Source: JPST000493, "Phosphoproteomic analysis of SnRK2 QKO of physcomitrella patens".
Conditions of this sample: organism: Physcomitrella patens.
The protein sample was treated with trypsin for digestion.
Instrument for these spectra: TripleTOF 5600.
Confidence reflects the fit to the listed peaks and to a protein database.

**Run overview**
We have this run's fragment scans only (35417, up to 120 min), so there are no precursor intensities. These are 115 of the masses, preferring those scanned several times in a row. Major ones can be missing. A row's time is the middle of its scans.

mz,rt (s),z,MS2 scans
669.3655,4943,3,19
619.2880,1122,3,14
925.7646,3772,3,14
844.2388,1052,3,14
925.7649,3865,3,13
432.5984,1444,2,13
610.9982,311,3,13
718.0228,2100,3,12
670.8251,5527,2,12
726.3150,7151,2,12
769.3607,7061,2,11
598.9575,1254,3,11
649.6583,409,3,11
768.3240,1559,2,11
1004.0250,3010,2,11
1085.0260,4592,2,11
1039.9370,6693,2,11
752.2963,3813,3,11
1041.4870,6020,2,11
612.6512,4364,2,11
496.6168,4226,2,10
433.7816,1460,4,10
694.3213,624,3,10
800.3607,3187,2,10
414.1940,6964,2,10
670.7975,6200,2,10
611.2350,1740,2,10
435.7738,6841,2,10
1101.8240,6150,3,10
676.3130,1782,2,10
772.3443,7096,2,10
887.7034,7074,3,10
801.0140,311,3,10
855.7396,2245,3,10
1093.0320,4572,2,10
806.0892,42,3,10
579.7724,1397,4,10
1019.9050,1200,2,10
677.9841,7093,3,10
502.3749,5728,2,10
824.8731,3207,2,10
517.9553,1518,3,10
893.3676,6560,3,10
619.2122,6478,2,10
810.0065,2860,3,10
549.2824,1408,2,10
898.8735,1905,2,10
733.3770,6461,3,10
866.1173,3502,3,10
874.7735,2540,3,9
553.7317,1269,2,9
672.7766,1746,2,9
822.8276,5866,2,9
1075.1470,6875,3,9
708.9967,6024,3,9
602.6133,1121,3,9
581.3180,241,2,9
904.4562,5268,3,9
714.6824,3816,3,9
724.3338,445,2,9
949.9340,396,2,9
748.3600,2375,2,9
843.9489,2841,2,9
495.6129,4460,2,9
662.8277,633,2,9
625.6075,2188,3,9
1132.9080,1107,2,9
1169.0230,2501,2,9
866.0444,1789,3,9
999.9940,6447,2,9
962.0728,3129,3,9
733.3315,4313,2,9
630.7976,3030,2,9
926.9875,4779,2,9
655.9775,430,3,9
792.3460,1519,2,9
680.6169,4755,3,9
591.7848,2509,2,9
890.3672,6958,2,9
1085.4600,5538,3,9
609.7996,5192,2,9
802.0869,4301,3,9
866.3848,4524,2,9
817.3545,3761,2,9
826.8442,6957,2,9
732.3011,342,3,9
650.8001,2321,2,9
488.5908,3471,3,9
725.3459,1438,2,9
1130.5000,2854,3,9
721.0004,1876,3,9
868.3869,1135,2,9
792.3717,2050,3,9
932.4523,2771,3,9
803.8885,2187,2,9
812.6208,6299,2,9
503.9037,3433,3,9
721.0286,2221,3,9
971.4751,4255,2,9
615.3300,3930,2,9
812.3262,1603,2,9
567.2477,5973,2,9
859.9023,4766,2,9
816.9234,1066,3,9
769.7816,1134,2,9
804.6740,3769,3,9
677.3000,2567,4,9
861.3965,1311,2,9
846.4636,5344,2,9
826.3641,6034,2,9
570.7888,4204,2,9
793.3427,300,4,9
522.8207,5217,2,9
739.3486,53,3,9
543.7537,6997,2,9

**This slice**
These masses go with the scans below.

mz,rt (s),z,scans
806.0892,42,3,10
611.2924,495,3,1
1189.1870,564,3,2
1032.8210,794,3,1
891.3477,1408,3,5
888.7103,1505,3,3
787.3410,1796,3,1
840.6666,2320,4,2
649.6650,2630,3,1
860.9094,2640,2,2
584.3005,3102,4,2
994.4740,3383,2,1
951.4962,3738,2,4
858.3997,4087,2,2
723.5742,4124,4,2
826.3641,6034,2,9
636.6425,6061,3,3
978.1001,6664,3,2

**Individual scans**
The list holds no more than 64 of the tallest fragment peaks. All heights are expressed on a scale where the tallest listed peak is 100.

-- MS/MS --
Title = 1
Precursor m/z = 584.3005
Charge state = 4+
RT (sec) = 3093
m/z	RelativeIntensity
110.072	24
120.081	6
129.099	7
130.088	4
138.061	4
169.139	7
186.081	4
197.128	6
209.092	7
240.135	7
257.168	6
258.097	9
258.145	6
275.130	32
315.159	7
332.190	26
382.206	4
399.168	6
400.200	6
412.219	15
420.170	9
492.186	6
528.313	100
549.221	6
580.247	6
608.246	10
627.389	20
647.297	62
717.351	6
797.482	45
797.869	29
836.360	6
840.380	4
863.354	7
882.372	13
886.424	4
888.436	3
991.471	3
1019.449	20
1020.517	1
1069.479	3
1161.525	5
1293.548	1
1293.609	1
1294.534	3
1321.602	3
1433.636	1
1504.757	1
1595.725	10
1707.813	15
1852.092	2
Ions assigned: y3 +GQK (332.190), y5 +PV (528.313), y6 +V (627.389), y8 +GI (797.482), b2 +HH (275.130), b7 (882.372), b11 (1293.609), b11(2+) (647.297), b14(2+) +PFG (797.869), b15 +I (1707.813), y1-NH3 (130.088), y2-NH3 (258.145), b10-H2O (1161.525), int. PSIN (412.219), immonium H (110.072), immonium F (120.081)
Top candidate: HHYYGSHPSINPFGIVPVGQK
Probability: 0.90
Other contenders: none close

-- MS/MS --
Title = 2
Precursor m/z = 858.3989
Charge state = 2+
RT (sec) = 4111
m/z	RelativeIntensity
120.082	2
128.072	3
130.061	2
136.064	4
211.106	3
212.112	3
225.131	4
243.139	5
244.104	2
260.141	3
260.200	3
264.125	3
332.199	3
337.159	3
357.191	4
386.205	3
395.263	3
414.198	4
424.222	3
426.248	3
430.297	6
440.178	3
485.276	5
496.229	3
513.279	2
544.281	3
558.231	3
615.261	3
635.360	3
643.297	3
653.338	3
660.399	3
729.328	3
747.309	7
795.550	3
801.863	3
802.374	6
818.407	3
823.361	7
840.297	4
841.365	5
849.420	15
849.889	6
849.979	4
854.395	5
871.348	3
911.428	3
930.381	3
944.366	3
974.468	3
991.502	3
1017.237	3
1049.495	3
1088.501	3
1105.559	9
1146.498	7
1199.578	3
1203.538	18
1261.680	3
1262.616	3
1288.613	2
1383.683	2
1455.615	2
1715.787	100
Ions assigned: y2 +LK (260.200), y4 +AV (430.297), y6 +TE (660.399), y8 +S(ph)F (974.468), y10 +GD (1146.498), y11 +G (1203.538), y15(2+) (801.863), b2 +LE (243.139), b4 +NG (414.198), b5 +V (513.279), y9-H3PO4 (991.502), y11-H3PO4 (1105.559), y12-NH3(2+) (643.297), a4 (386.205), a5 (485.276), precursor-NH3(2+) (849.889), immonium F (120.082)
Top candidate: LENGVGGDS(ph)FTEAVLK
Probability: 0.95
Other contenders: none close

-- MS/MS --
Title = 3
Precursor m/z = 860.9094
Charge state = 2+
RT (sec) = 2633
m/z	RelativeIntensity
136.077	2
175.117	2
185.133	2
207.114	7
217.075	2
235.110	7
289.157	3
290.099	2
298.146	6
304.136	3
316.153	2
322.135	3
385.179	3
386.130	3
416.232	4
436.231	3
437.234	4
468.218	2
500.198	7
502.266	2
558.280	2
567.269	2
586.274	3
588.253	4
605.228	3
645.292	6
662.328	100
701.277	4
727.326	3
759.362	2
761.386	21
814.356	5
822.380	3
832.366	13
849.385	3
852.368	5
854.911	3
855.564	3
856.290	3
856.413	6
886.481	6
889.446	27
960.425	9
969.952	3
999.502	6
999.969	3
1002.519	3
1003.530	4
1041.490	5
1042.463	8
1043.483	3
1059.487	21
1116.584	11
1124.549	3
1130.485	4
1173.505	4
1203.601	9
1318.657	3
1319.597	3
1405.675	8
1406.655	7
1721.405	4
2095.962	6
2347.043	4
Ions assigned: y1 +R (175.117), y2 +N (289.157), y3 +F (436.231), y5 +PE (662.328), y6 +V (761.386), y7 +Q (889.446), y8 +I (1002.519), y9 +N (1116.584), y10 +S (1203.601), y11 +D (1318.657), y12 +S (1405.675), b3 +DTV (316.153), b8 (832.366), b9 +Q (960.425), b10 +V (1059.487), y5-NH3 (645.292), b4-H2O (385.179), b5-H2O (500.198), b7-H2O (701.277), b8-H2O (814.356), b10-H2O (1041.490), b10-NH3 (1042.463), int. SDS (290.099)
Top candidate: DTVSDSNIQVPEFNR
Probability: 0.99
Other contenders: none close

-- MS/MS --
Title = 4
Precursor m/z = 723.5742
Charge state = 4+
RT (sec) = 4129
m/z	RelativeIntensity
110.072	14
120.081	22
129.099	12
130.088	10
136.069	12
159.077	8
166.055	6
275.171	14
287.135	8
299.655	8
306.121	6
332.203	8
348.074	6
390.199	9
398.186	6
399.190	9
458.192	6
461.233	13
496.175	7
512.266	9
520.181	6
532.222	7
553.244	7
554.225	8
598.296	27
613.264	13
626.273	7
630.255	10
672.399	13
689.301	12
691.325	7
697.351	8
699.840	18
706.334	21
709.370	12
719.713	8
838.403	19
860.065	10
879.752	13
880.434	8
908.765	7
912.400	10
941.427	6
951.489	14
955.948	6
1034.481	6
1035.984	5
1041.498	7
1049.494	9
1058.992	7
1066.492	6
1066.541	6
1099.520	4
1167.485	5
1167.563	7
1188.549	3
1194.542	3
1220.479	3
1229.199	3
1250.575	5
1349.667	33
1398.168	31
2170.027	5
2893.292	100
Ions assigned: y3 +GAK (275.171), y4 +D (390.199), y5 +A (461.233), y6 +H (598.296), y6(2+) (299.655), y7 +V (697.351), b2 +AS (159.077), y1-NH3 (130.088), y11-H2O (1167.485), y21-H3PO4(2+) (1167.563), immonium H (110.072), immonium F (120.081)
Top candidate: ASGEDRPSNFFNRLDSFS(ph)SVHADGAK
Probability: 0.25
Other contenders: ASGEDRPSNFFNRLDSFSS(ph)VHADGAK 0.25; ASGEDRPSNFFNRLDS(ph)FSSVHADGAK 0.20; ASGEDRPS(ph)NFFNRLDSFSSVHADGAK 0.15
Localization is not certain.

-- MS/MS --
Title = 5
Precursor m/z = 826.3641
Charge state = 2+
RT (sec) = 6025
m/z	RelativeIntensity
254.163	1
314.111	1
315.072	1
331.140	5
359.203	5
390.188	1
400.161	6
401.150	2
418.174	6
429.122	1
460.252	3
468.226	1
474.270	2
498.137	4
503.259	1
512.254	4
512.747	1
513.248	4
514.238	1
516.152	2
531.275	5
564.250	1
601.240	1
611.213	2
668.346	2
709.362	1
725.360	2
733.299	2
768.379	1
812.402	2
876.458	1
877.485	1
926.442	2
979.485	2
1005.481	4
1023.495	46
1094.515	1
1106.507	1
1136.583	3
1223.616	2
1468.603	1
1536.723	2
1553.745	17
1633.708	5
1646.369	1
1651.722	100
Ions assigned: y3 +PSR (359.203), y4 +T (460.252), y6 +HA (668.346), y7 +G (725.360), y8 +S (812.402), y9 +N (926.442), y10 +P (1023.495), y10(2+) (512.254), y11 +L (1136.583), y12 +S (1223.616), b2 +S(ph)F (315.072), b3 +N (429.122), b4 +S (516.152), y10-H2O (1005.481), b3-H3PO4 (331.140), b4-H3PO4 (418.174), b4-H2O (498.137), b5-H2O (611.213), b11-H3PO4 (1094.515), precursor (1651.722), int. PNSGHA (564.250)
Top candidate: S(ph)FNSLPNSGHATPSR
Probability: 0.99
Other contenders: none close

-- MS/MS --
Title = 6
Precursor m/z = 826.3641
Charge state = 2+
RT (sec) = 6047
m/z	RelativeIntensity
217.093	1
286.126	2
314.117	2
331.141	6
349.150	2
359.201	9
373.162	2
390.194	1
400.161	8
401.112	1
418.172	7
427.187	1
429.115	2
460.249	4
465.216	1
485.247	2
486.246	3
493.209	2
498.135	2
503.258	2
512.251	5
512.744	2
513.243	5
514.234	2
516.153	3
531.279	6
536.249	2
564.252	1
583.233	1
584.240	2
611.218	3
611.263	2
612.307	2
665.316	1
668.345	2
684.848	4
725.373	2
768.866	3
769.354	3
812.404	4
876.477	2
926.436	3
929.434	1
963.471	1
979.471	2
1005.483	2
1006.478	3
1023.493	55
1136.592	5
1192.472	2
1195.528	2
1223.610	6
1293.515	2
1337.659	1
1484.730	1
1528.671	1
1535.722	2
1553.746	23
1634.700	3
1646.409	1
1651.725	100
The same precursor as scan 5 and at about the same time. Recurring here: scan 5's y6, y7, y8, y9, y10, y10(2+), y11 and y12.
Ions assigned: y3 +PSR (359.201), y4 +T (460.249), y5 +A (531.279), y6 +H (668.345), y7 +G (725.373), y8 +S (812.404), y9 +N (926.436), y10 +P (1023.493), y10(2+) (512.251), y11 +L (1136.592), y12 +S (1223.610), y12(2+) (612.307), y13 +N (1337.659), y14 +F (1484.730), b3 +S(ph)FN (429.115), b4 +S (516.153), b11 (1192.472), b12 +T (1293.515), y10-H2O (1005.483), y10-NH3 (1006.478), b3-H3PO4 (331.141), b4-H3PO4 (418.172), b4-H2O (498.135), b5-H2O (611.218), b12-H3PO4 (1195.528), precursor (1651.725), int. FNS (349.150), int. PNSGHA (564.252)
Top candidate: S(ph)FNSLPNSGHATPSR
Probability: 0.99
Other contenders: none close

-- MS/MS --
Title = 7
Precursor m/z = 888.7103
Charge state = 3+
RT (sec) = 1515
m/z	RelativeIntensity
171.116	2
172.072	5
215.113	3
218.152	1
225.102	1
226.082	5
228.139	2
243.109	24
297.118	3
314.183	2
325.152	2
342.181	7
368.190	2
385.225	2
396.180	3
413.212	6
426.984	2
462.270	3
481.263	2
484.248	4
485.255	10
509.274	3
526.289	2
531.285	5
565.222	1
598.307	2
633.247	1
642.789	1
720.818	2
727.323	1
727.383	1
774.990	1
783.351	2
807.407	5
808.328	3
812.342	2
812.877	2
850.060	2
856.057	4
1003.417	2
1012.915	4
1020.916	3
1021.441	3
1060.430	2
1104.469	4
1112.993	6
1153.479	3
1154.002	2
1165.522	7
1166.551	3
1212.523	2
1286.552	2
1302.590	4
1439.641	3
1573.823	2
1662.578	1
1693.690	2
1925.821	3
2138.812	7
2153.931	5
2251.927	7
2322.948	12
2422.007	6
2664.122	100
Ions assigned: y2 +AK (218.152), y5 +AQN (531.285), y7 +FE (807.407), y10 +GWD (1165.522), y11 +H (1302.590), y12 +H (1439.641), y18 (2138.812), y19 +I (2251.927), y20 +A (2322.948), y21 +V (2422.007), b2 +NG (172.072), b3 +A (243.109), b4 +V (342.181), b5 +A (413.212), b6 +I (526.289), y3-H2O (314.183), y11-H2O(2+) (642.789), y14-H3PO4(2+) (812.342), y17-H3PO4 (1925.821), y18-H3PO4(2+) (1020.916), y19-H3PO4 (2153.931), y20-H3PO4(2+) (1112.993), y20-NH3(2+) (1153.479), b3-H2O (225.102), b3-NH3 (226.082), b4-NH3 (325.152), b5-NH3 (396.180), b6-NH3 (509.274), a3 (215.113), precursor-H3PO4(3+) (856.057), precursor (2664.122)
Top candidate: NGAVAIDSQSS(ph)DHHGWDFEAQNAK
Probability: 0.50
Other contenders: NGAVAIDS(ph)QSSDHHGWDFEAQNAK 0.35; NGAVAIDSQS(ph)SDHHGWDFEAQNAK 0.15
Localization is not certain.

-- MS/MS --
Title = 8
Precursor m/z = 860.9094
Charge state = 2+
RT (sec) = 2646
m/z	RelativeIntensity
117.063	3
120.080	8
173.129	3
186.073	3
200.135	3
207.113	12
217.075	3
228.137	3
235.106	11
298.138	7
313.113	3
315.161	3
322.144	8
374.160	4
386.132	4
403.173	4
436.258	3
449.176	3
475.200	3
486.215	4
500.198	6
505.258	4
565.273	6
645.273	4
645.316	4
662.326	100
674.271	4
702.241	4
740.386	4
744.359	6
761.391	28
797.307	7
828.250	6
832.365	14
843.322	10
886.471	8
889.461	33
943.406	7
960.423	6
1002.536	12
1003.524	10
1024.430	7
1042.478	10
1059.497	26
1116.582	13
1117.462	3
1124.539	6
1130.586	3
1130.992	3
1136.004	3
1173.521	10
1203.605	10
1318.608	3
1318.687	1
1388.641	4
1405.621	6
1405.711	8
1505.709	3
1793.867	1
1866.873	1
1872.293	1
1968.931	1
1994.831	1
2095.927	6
Same precursor as scan 3 and at about the same time. Recurring here: scan 3's b9, b10, y5, y6, y7, y8, y9 and y10.
Ions assigned: y4 (565.273), y5 +P (662.326), y6 +V (761.391), y7 +Q (889.461), y8 +I (1002.536), y9 +N (1116.582), y10 +S (1203.605), b8 (832.365), b9 +Q (960.423), b10 +V (1059.497), y6-NH3 (744.359), y12-NH3 (1388.641), b3-H2O (298.138), b5-H2O (500.198), b9-NH3 (943.406), b10-NH3 (1042.478), immonium F (120.080)
Top candidate: DTVSDSNIQVPEFNR
Probability: 0.99
Other contenders: none close

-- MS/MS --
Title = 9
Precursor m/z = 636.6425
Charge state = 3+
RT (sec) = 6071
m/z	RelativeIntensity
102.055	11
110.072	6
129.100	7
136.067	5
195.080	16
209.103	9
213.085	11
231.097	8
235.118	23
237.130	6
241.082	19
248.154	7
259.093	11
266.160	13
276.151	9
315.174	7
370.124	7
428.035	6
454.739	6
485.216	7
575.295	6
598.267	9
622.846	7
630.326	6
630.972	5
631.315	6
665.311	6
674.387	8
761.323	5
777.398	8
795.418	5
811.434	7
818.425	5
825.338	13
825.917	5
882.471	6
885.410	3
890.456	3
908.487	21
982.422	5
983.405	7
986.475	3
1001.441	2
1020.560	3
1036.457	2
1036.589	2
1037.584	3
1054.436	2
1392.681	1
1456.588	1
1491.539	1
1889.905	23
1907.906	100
Ions assigned: y5 (575.295), y7 +HV (811.434), y8 +P (908.487), y8(2+) (454.739), y9 +K (1036.589), y11(2+) +AH (622.846), b2 +EE (259.093), y8-H2O (890.456), b2-H2O (241.082), b3-H2O (370.124), b8-H2O (982.422), b8-NH3 (983.405), a1 (102.055), a2 (231.097), precursor-NH3(3+) (630.972), int. EFAH (485.216), immonium H (110.072)
Top candidate: EEEEFAHKPHVGKEEL
Probability: 0.90
Other contenders: none close

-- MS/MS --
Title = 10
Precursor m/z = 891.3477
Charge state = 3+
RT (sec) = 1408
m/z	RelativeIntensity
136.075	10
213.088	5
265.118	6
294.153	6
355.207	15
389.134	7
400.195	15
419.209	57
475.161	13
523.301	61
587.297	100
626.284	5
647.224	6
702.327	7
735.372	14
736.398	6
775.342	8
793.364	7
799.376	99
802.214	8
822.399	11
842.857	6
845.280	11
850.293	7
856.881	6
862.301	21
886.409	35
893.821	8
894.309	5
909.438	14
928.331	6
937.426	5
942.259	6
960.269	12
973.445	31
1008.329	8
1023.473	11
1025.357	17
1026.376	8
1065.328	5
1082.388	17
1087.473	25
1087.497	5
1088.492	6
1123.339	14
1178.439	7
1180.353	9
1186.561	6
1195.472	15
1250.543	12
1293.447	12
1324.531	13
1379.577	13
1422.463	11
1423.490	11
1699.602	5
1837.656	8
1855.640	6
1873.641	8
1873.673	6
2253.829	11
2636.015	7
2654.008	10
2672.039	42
Ions assigned: y3 +PM(ox)R (419.209), y5 +PA (587.297), y5(2+) (294.153), y6 +D (702.327), y7 +P (799.376), y7(2+) (400.195), y8 +S (886.409), y9 +S (973.445), y10 +N (1087.473), y11 +Y (1250.543), y12 +E (1379.577), y14(2+) +GL (775.342), y15(2+) +Y (856.881), b7 (802.214), b9 +SA (960.269), b10 +Y (1123.339), b11 +G (1180.353), b12 +L (1293.447), b13 +E (1422.463), b15 +YN (1699.602), b17 +SS (1873.673), b21 (2253.829), y3-CH4SO (355.207), y5-CH4SO (523.301), y9-CH4SO (909.438), b5-H3PO4 (475.161), b9-H3PO4 (862.301), b9-H2O (942.259), b10-H3PO4 (1025.357), b11-H3PO4 (1082.388), b12-H3PO4 (1195.472), b13-H3PO4 (1324.531), b17-H2O (1855.640), precursor (2672.039), int. PD (213.088), immonium Y (136.075)
Top candidate: S(ph)GSNM(ox)NDSAYGLEYNSSPDPAPM(ox)R
Probability: 0.60
Other contenders: SGS(ph)NM(ox)NDSAYGLEYNSSPDPAPM(ox)R 0.40
Localization is not certain.

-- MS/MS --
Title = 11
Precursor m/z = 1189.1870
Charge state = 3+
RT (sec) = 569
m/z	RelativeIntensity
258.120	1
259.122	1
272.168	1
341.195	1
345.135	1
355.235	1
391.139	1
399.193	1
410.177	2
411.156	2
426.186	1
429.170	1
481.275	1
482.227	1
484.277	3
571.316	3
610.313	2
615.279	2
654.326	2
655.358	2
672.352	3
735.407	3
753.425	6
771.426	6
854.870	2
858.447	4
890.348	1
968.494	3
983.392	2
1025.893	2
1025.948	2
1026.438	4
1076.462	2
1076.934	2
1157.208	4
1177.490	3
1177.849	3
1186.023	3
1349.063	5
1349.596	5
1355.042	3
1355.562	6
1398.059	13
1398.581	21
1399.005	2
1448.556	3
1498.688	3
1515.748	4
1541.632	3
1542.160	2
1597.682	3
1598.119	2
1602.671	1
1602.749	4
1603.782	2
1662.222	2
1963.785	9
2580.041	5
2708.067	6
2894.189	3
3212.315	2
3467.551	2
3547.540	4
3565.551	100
Ions assigned: y2 +PR (272.168), y15(2+) (890.348), y17 +PS (1963.785), y18(2+) +S (1025.893), y23 (2580.041), y25 +GA (2708.067), y26(2+) +S (1398.059), y27 +V (2894.189), y29(2+) +ST (1541.632), b3 +LLQ (355.235), b4 +E (484.277), b5 +S (571.316), b6 +T (672.352), b7 +V (771.426), b8 +S (858.447), b15 (1515.748), b16 +S (1602.749), y3-H3PO4 (341.195), y6-H3PO4 (655.358), y26-H3PO4(2+) (1349.063), b7-H2O (753.425), b10-H2O (968.494), b15-NH3 (1498.688), int. ADNQ (429.170)
Top candidate: LLQESTVSGAADNQTSPSAEDGTC(cam)YETSARS(ph)PR
Probability: 0.80
Other contenders: LLQESTVSGAADNQTSPSAEDGTC(cam)YETS(ph)ARSPR 0.05; something else 0.15
Localization is not certain.

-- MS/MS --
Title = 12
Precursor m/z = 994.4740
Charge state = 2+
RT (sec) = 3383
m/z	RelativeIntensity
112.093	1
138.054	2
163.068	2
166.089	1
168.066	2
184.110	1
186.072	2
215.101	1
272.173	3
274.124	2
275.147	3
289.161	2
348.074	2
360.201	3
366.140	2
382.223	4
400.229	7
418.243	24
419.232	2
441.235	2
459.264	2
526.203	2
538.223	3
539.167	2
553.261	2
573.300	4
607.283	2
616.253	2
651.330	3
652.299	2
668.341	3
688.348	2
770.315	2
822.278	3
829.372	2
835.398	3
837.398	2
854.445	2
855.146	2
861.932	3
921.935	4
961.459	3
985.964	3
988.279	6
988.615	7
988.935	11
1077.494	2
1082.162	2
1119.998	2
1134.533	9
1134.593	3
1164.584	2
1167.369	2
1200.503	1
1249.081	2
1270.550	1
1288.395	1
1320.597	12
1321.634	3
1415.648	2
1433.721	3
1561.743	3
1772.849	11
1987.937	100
Ions assigned: y2 +NR (289.161), y3 +A (360.201), y4 +V (459.264), y5 +N (573.300), y6 +D (688.348), y7 +F (835.398), y9 +NQ (1077.494), y10 +G (1134.533), y11 +W (1320.597), y14 +GAI (1561.743), y16 +PN (1772.849), b7 (668.341), b13 (1415.648), y11-NH3(2+) (652.299), b6-NH3 (538.223), b8-NH3 (837.398), precursor-NH3(2+) (985.964), precursor (1987.937)
Top candidate: TNPNGAIWGNQFDNVANR
Probability: 0.99
Other contenders: none close

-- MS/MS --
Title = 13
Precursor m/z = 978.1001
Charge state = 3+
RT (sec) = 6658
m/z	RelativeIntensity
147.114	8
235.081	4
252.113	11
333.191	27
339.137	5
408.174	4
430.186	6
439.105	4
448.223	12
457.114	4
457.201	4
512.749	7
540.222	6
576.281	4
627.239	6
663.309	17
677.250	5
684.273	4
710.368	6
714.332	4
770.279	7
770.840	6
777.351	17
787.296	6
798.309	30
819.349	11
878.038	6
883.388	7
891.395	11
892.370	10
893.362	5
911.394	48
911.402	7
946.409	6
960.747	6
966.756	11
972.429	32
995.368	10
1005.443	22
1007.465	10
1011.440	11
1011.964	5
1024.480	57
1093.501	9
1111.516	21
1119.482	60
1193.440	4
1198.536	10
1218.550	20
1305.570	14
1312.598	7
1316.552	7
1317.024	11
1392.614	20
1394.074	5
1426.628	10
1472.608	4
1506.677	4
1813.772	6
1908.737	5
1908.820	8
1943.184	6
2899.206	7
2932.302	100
Ions assigned: y1 +K (147.114), y2 +W (333.191), y3 +D (448.223), y4 +Q (576.281), y5 +S (663.309), y6 +N (777.351), y7 +N (891.395), y8 +N (1005.443), y9 +N (1119.482), y10 +V (1218.550), y11 +S (1305.570), y12 +S (1392.614), y13 +N (1506.677), y17 (1908.820), y18(2+) +L (1011.440), b2 +HN (252.113), b3 +S (339.137), b5 +SN (540.222), b6 +S (627.239), b7 +G (684.273), b8 +N (798.309), b9 +I (911.394), b10 +L (1024.480), b10(2+) (512.749), b11 +S (1111.516), b12 +S (1198.536), b13 +N (1312.598), b14 +N (1426.628), b15(2+) +N (770.840), b18 +SSV (1813.772), y17-NH3(2+) (946.409), b2-NH3 (235.081), b10-NH3 (1007.465), b11-H2O (1093.501), precursor-NH3(3+) (972.429)
Top candidate: HNSSNSGNILSSNNNSSVNNNNSQDWK
Probability: 0.99
Other contenders: none close

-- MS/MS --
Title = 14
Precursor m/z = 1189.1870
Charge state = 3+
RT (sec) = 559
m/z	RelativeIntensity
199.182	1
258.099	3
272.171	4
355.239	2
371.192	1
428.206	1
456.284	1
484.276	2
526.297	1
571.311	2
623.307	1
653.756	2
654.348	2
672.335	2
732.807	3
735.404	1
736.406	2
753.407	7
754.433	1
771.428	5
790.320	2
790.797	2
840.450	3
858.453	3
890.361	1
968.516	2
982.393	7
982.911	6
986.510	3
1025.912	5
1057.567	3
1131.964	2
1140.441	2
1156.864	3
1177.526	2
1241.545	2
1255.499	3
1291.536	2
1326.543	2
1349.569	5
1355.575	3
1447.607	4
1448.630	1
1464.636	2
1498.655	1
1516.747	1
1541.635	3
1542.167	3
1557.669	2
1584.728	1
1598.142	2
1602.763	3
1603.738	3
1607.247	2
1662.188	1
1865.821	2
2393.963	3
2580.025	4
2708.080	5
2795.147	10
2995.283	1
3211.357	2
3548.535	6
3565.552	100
Ions assigned: y2 +PR (272.171), y10(2+) (653.756), y12(2+) +GT (732.807), y13(2+) +D (790.320), y15(2+) +AE (890.361), y17(2+) +PS (982.393), y18(2+) +S (1025.912), y21 +NQT (2393.963), y23 +AD (2580.025), y25 +GA (2708.080), y26 +S (2795.147), y27(2+) +V (1447.607), y28 +T (2995.283), y29(2+) +S (1541.635), y30 +E (3211.357), b3 +LLQ (355.239), b4 +E (484.276), b5 +S (571.311), b7 +TV (771.428), b8 +S (858.453), b10 +GA (986.510), b11 +A (1057.567), b16 (1602.763), y20-NH3(2+) (1131.964), b6-H2O (654.348), b7-H2O (753.407), b8-H2O (840.450), b10-H2O (968.516), b16-H2O (1584.728), a2 (199.182), a4 (456.284), precursor (3565.552), int. LQE (371.192)
Top candidate: LLQESTVSGAADNQTSPSAEDGTC(cam)Y(ph)ETSARSPR
Probability: 0.50
Other contenders: LLQESTVSGAADNQTSPSAEDGTC(cam)YETSARS(ph)PR 0.35; LLQESTVSGAADNQTSPSAEDGTC(cam)YETS(ph)ARSPR 0.05
Localization is not certain.

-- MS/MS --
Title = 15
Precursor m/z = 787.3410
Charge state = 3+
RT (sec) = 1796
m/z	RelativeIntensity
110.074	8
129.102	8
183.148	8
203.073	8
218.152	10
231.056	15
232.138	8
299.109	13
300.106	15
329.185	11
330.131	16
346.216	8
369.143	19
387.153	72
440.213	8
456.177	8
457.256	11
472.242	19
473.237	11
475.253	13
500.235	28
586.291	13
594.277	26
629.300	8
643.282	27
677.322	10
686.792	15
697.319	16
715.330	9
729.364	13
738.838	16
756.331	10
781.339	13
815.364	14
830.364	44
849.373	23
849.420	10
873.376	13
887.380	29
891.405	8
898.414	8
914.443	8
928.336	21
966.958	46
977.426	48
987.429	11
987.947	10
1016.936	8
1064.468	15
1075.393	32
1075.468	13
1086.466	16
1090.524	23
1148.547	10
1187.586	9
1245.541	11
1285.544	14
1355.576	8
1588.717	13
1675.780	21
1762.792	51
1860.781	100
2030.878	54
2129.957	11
Ions assigned: y2 +AK (218.152), y4 +EQ (475.253), y6 +MA (677.322), y8 +GD (849.373), y11 +GEL (1148.547), y15(2+) (815.364), y17(2+) +SG (887.380), y18 +S (1860.781), y19(2+) +I (987.429), y20 +G (2030.878), y21 +V (2129.957), b3 +DDV (330.131), b4 +G (387.153), b5 +I (500.235), b15(2+) (756.331), y1-H2O (129.102), y3-NH3 (329.185), y16-H3PO4 (1588.717), y17-H3PO4 (1675.780), y18-H3PO4 (1762.792), y20-H3PO4(2+) (966.958), b4-H2O (369.143), a5 (472.242), precursor-H2O(3+) (781.339)
Top candidate: DDVGISSGS(ph)GTRGELGDMAEQAK
Probability: 0.55
Other contenders: DDVGISSGSGT(ph)RGELGDMAEQAK 0.20; DDVGISS(ph)GSGTRGELGDMAEQAK 0.20
Localization is not certain.

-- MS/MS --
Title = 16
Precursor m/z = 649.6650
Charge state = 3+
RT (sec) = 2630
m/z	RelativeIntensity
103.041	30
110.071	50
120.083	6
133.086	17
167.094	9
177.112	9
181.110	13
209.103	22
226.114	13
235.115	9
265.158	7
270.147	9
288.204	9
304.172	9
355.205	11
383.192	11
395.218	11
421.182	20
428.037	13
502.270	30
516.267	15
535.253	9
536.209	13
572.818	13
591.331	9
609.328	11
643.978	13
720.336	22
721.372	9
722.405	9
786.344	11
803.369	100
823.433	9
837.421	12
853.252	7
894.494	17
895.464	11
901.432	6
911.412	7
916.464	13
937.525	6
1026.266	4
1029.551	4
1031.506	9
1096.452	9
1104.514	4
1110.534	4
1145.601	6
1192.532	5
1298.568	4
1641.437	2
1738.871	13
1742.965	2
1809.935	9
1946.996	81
Ions assigned: y3 +C(cam)NK (421.182), y4 +D (536.209), y7 +PGI (803.369), y8 +L (916.464), y10 +GH (1110.534), y16 (1738.871), y17 +A (1809.935), b2 +HA (209.103), b6 (609.328), b7 +L (722.405), b10(2+) +DGH (516.267), b11(2+) +L (572.818), y7-NH3 (786.344), b3-H2O (304.172), b6-H2O (591.331), a2 (181.110), precursor-NH3(3+) (643.978), int. PGID (383.192), immonium H (110.071)
Top candidate: HAISTVLDGHLPGIDC(cam)NK
Probability: 0.99
Other contenders: none close

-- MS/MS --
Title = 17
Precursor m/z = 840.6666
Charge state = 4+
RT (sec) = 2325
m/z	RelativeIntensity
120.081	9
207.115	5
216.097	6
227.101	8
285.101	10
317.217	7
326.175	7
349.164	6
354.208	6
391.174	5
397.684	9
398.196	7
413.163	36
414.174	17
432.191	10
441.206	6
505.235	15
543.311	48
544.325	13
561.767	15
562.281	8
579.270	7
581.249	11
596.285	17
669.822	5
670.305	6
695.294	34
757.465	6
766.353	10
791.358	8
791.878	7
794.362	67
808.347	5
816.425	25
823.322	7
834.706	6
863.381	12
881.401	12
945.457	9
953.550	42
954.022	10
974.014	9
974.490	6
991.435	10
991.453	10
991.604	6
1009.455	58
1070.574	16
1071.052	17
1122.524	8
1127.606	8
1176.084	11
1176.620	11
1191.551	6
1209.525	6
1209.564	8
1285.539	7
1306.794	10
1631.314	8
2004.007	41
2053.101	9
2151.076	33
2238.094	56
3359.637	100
Ions assigned: y3 +VAK (317.217), y5 +PE (543.311), y9 (953.550), y12 +PKK (1306.794), y18(2+) (974.014), y19 +G (2004.007), y20 +F (2151.076), y21 +S (2238.094), y22(2+) +I (1176.084), b2 +M(ox)H (285.101), b3 +Q (413.163), b5 +PA (581.249), b7 +GG (695.294), b8 +V (794.362), b8(2+) (397.684), b9 +S (881.401), b9(2+) (441.206), b10 +Q (1009.455), b10(2+) (505.235), b11 +I (1122.524), b11(2+) (561.767), b12 +S (1209.564), y20-H3PO4 (2053.101), y21-H3PO4(2+) (1070.574), b3-CH4SO (349.164), b9-H2O (863.381), b9-H2O(2+) (432.191), b10-CH4SO (945.457), b10-H2O (991.435), b12-H2O (1191.551), b12-H2O(2+) (596.285), b13-H2O(2+) (669.822), b13-NH3(2+) (670.305), b16-H2O(2+) (791.358), precursor (3359.637), int. SQ (216.097), int. PE (227.101), immonium F (120.081)
Top candidate: M(ox)HQPAGGVSQISFGGEESAS(ph)PKKPVTIPEVAK
Probability: 0.70
Other contenders: M(ox)HQPAGGVSQISFGGEES(ph)ASPKKPVTIPEVAK 0.15; something else 0.15
Localization is not certain.

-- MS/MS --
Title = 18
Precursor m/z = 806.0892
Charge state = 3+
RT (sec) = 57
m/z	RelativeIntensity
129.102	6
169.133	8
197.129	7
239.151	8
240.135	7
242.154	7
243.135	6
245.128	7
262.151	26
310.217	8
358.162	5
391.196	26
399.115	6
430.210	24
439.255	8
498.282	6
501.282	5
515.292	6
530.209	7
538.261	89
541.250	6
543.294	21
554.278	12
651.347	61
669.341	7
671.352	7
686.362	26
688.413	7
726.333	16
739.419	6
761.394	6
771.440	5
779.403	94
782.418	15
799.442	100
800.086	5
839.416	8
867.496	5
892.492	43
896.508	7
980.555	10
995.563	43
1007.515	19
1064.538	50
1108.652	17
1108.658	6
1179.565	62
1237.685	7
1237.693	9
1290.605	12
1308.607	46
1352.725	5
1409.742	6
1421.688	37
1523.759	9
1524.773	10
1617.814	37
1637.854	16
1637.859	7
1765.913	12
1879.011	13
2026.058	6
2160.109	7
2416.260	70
Ions assigned: y2 +SR (262.151), y3 +E (391.196), y4 +F (538.261), y5 +I (651.347), y6 +Q (779.403), y7 +I (892.492), y8 +D (1007.515), y9 +G (1064.538), y10 +D (1179.565), y11 +E (1308.607), y12 +L (1421.688), y14 +PV (1617.814), y19 (2160.109), b4 (501.282), b6 +GQ (686.362), b7 +I (799.442), b8 +P (896.508), b9 +V (995.563), b9(2+) (498.282), b10 +L (1108.652), b11 +E (1237.693), b12 +D (1352.725), b13 +G (1409.742), b14 +D (1524.773), b15 +I (1637.854), b16 +Q (1765.913), b17 +I (1879.011), b18 +F (2026.058), y2-NH3 (245.128), y6-H2O (761.394), y11-H2O (1290.605), b2-H2O (239.151), b2-NH3 (240.135), b6-NH3 (669.341), b7-NH3 (782.418), precursor-H2O(3+) (800.086), precursor (2416.260), int. PV-CO (169.133), int. PV (197.129), int. LE (243.135), int. LED (358.162), int. QPFG (430.210), int. PVLE (439.255), int. PFGQI (543.294), int. PVLED (554.278)
Top candidate: KQPFGQIPVLEDGDIQIFESR
Probability: 0.99
Other contenders: none close

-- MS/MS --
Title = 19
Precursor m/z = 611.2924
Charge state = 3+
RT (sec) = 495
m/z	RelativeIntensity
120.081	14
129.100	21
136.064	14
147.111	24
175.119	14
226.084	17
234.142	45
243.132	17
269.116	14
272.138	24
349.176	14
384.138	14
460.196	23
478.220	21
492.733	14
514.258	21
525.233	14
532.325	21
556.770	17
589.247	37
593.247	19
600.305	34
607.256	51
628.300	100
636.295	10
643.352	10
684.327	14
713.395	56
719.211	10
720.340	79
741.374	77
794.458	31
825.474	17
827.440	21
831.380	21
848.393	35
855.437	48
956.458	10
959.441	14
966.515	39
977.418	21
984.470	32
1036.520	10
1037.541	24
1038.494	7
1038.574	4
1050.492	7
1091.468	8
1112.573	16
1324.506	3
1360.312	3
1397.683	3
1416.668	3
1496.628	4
Ions assigned: y1 +K (147.111), y2 +S (234.142), y3 +D (349.176), y4 +E (478.220), y5 +E (607.256), y6 +L (720.340), y7 +Q (848.393), y9 +NE (1091.468), b2 +DR (272.138), b4 +EI (514.258), b6 +GG (628.300), b8 +LN (855.437), b9 +E (984.470), b9(2+) (492.733), b10(2+) +Q (556.770), y1-H2O (129.100), y4-H2O (460.196), y5-H2O (589.247), y7-NH3 (831.380), y8-H2O (959.441), a6 (600.305), int. EI (243.132)
Top candidate: DREIGGLNEQLEEDSK
Probability: 0.99
Other contenders: none close

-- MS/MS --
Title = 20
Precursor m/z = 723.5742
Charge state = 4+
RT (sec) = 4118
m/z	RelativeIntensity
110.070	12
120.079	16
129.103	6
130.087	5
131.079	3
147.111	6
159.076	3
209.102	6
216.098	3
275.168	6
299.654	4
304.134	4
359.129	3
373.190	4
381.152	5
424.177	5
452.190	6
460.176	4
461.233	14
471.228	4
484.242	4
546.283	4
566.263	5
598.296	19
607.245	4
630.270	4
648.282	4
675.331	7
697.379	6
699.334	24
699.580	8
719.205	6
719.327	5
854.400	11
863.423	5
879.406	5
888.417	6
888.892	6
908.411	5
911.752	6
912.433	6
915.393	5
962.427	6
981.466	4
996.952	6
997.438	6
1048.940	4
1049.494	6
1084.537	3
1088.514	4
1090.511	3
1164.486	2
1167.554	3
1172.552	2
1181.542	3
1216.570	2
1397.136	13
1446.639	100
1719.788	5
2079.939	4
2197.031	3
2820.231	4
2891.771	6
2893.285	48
Ions assigned: y1 +K (147.111), y3 +GA (275.168), y5 +AD (461.233), y6 +H (598.296), y6(2+) (299.654), y21(2+) (1216.570), y24(3+) +GED (911.752), y25 +S (2820.231), b2 +AS (159.076), b3 +G (216.098), b5 +ED (460.176), y1-H2O (129.103), y1-NH3 (130.087), y9-NH3 (854.400), y21-H3PO4(2+) (1167.554), b16-H3PO4(2+) (888.417), a2 (131.079), precursor-NH3(4+) (719.327), int. HADG (381.152), immonium H (110.070), immonium F (120.079)
Top candidate: ASGEDRPSNFFNRLDS(ph)FSSVHADGAK
Probability: 0.35
Other contenders: ASGEDRPS(ph)NFFNRLDSFSSVHADGAK 0.35; ASGEDRPSNFFNRLDSFS(ph)SVHADGAK 0.10; ASGEDRPSNFFNRLDSFSS(ph)VHADGAK 0.05
Localization is not certain.

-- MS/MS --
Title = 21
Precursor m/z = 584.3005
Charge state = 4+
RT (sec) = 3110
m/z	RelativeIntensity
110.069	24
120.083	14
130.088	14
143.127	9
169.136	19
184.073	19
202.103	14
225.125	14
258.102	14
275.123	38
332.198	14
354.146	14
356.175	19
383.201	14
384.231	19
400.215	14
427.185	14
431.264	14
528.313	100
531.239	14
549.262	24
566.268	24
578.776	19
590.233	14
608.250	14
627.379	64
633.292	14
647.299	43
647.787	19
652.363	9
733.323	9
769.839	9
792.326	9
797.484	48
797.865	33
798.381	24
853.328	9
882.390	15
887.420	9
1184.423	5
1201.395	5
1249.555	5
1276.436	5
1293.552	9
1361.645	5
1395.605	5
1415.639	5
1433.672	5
The same precursor as scan 1 and at about the same time. Recurring here: scan 1's b2, b11(2+), b14(2+), y3, y5, y6 and y8.
Ions assigned: y3 +GQK (332.198), y4 +V (431.264), y5 +P (528.313), y6 +V (627.379), y8 +GI (797.484), b2 +HH (275.123), b11 (1293.552), b11(2+) (647.299), b14(2+) +PFG (797.865), y1-NH3 (130.088), immonium H (110.069), immonium F (120.083)
Top candidate: HHYYGSHPSINPFGIVPVGQK
Probability: 0.90
Other contenders: none close

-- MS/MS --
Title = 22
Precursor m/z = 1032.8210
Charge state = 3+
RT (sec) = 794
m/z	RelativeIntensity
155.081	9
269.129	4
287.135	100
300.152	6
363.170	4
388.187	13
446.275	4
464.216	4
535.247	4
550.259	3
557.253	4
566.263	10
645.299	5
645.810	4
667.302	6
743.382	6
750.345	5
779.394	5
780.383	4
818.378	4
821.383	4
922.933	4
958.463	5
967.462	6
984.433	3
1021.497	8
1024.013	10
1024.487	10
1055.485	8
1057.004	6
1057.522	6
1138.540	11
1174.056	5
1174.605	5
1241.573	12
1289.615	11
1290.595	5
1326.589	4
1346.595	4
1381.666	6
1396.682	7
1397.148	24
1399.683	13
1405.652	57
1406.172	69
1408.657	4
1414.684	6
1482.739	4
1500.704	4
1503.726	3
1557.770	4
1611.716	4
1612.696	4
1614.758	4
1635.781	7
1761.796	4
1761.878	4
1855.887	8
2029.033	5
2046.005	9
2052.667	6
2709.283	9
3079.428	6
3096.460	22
Ions assigned: y3 +PGN (287.135), y4 +T (388.187), y5 +F (535.247), y7 +TN (750.345), y8 +A (821.383), y9 +Y (984.433), y10 +A (1055.485), y11 +W (1241.573), y15 (1611.716), b2 +GP (155.081), b11 (1174.605), b12 +D (1289.615), b12(2+) (645.299), b14(2+) +PV (743.382), b18 (1855.887), b19(2+) +W (1021.497), b20(2+) +A (1057.004), b21(2+) +Y (1138.540), b22(2+) +A (1174.056), b25 +TNF (2709.283), b26(2+) +T (1405.652), b26-H2O(2+) (1396.682), b26-NH3(2+) (1397.148), precursor (3096.460), int. TNFT (464.216)
Top candidate: GPLENLNDHLADPVANNAWAYATNFTPGN
Probability: 0.90
Other contenders: none close

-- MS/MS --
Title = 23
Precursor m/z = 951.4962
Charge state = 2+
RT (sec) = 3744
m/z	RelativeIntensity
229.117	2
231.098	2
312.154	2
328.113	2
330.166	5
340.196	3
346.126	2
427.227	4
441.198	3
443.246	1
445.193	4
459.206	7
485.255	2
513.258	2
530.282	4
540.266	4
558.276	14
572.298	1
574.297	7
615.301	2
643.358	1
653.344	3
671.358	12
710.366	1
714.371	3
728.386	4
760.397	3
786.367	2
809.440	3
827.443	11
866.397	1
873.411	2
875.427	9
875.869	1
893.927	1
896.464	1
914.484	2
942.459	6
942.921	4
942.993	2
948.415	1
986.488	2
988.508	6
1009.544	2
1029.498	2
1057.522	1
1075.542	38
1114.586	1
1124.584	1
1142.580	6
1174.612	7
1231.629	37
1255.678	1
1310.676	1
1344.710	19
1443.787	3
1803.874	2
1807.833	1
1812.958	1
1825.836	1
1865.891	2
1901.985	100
Ions assigned: y3 +HLA (340.196), y4 +S (427.227), y5 +F (574.297), y7 +SV (760.397), y8 +D (875.427), y9 +I (988.508), y10 +S (1075.542), y11 +V (1174.612), y12 +G (1231.629), y13 +I (1344.710), y14 +V (1443.787), b2 +LD (229.117), b3 +T (330.166), b4 +E (459.206), b5 +V (558.276), b6 +I (671.358), b7 +G (728.386), b8 +V (827.443), b9 +S (914.484), b11 +ID (1142.580), b17 (1812.958), y10-H2O (1057.522), b3-H2O (312.154), b4-H2O (441.198), b5-H2O (540.266), b6-H2O (653.344), b7-H2O (710.366), b8-H2O (809.440), b9-H2O (896.464), b10-H2O (1009.544), b11-H2O (1124.584), b13-H2O (1310.676), a5 (530.282), precursor-NH3(2+) (942.993), precursor (1901.985), int. TE (231.098), int. DTE-H2O (328.113), int. DTE (346.126), int. TEVI (443.246), int. DTEV (445.193)
Top candidate: LDTEVIGVSIDSVFSHLA
Probability: 0.99
Other contenders: none close

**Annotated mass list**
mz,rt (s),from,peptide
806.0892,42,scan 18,KQPFGQIPVLEDGDIQIFESR
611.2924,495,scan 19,DREIGGLNEQLEEDSK
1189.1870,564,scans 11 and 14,LLQESTVSGAADNQTSPSAEDGTC(cam)YETSARS(ph)PR (site uncertain)
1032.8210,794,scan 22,GPLENLNDHLADPVANNAWAYATNFTPGN
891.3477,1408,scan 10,S(ph)GSNM(ox)NDSAYGLEYNSSPDPAPM(ox)R (site uncertain)
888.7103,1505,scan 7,NGAVAIDSQSS(ph)DHHGWDFEAQNAK (site uncertain)
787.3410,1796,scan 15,DDVGISSGS(ph)GTRGELGDMAEQAK (site uncertain)
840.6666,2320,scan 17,M(ox)HQPAGGVSQISFGGEESAS(ph)PKKPVTIPEVAK (site uncertain)
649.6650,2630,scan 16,HAISTVLDGHLPGIDC(cam)NK
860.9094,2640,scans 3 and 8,DTVSDSNIQVPEFNR
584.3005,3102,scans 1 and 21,HHYYGSHPSINPFGIVPVGQK
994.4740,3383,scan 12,TNPNGAIWGNQFDNVANR
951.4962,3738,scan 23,LDTEVIGVSIDSVFSHLA
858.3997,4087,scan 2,LENGVGGDS(ph)FTEAVLK
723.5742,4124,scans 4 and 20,ASGEDRPSNFFNRLDS(ph)FSSVHADGAK (site uncertain)
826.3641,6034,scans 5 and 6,S(ph)FNSLPNSGHATPSR
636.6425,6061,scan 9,EEEEFAHKPHVGKEEL
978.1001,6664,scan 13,HNSSNSGNILSSNNNSSVNNNNSQDWK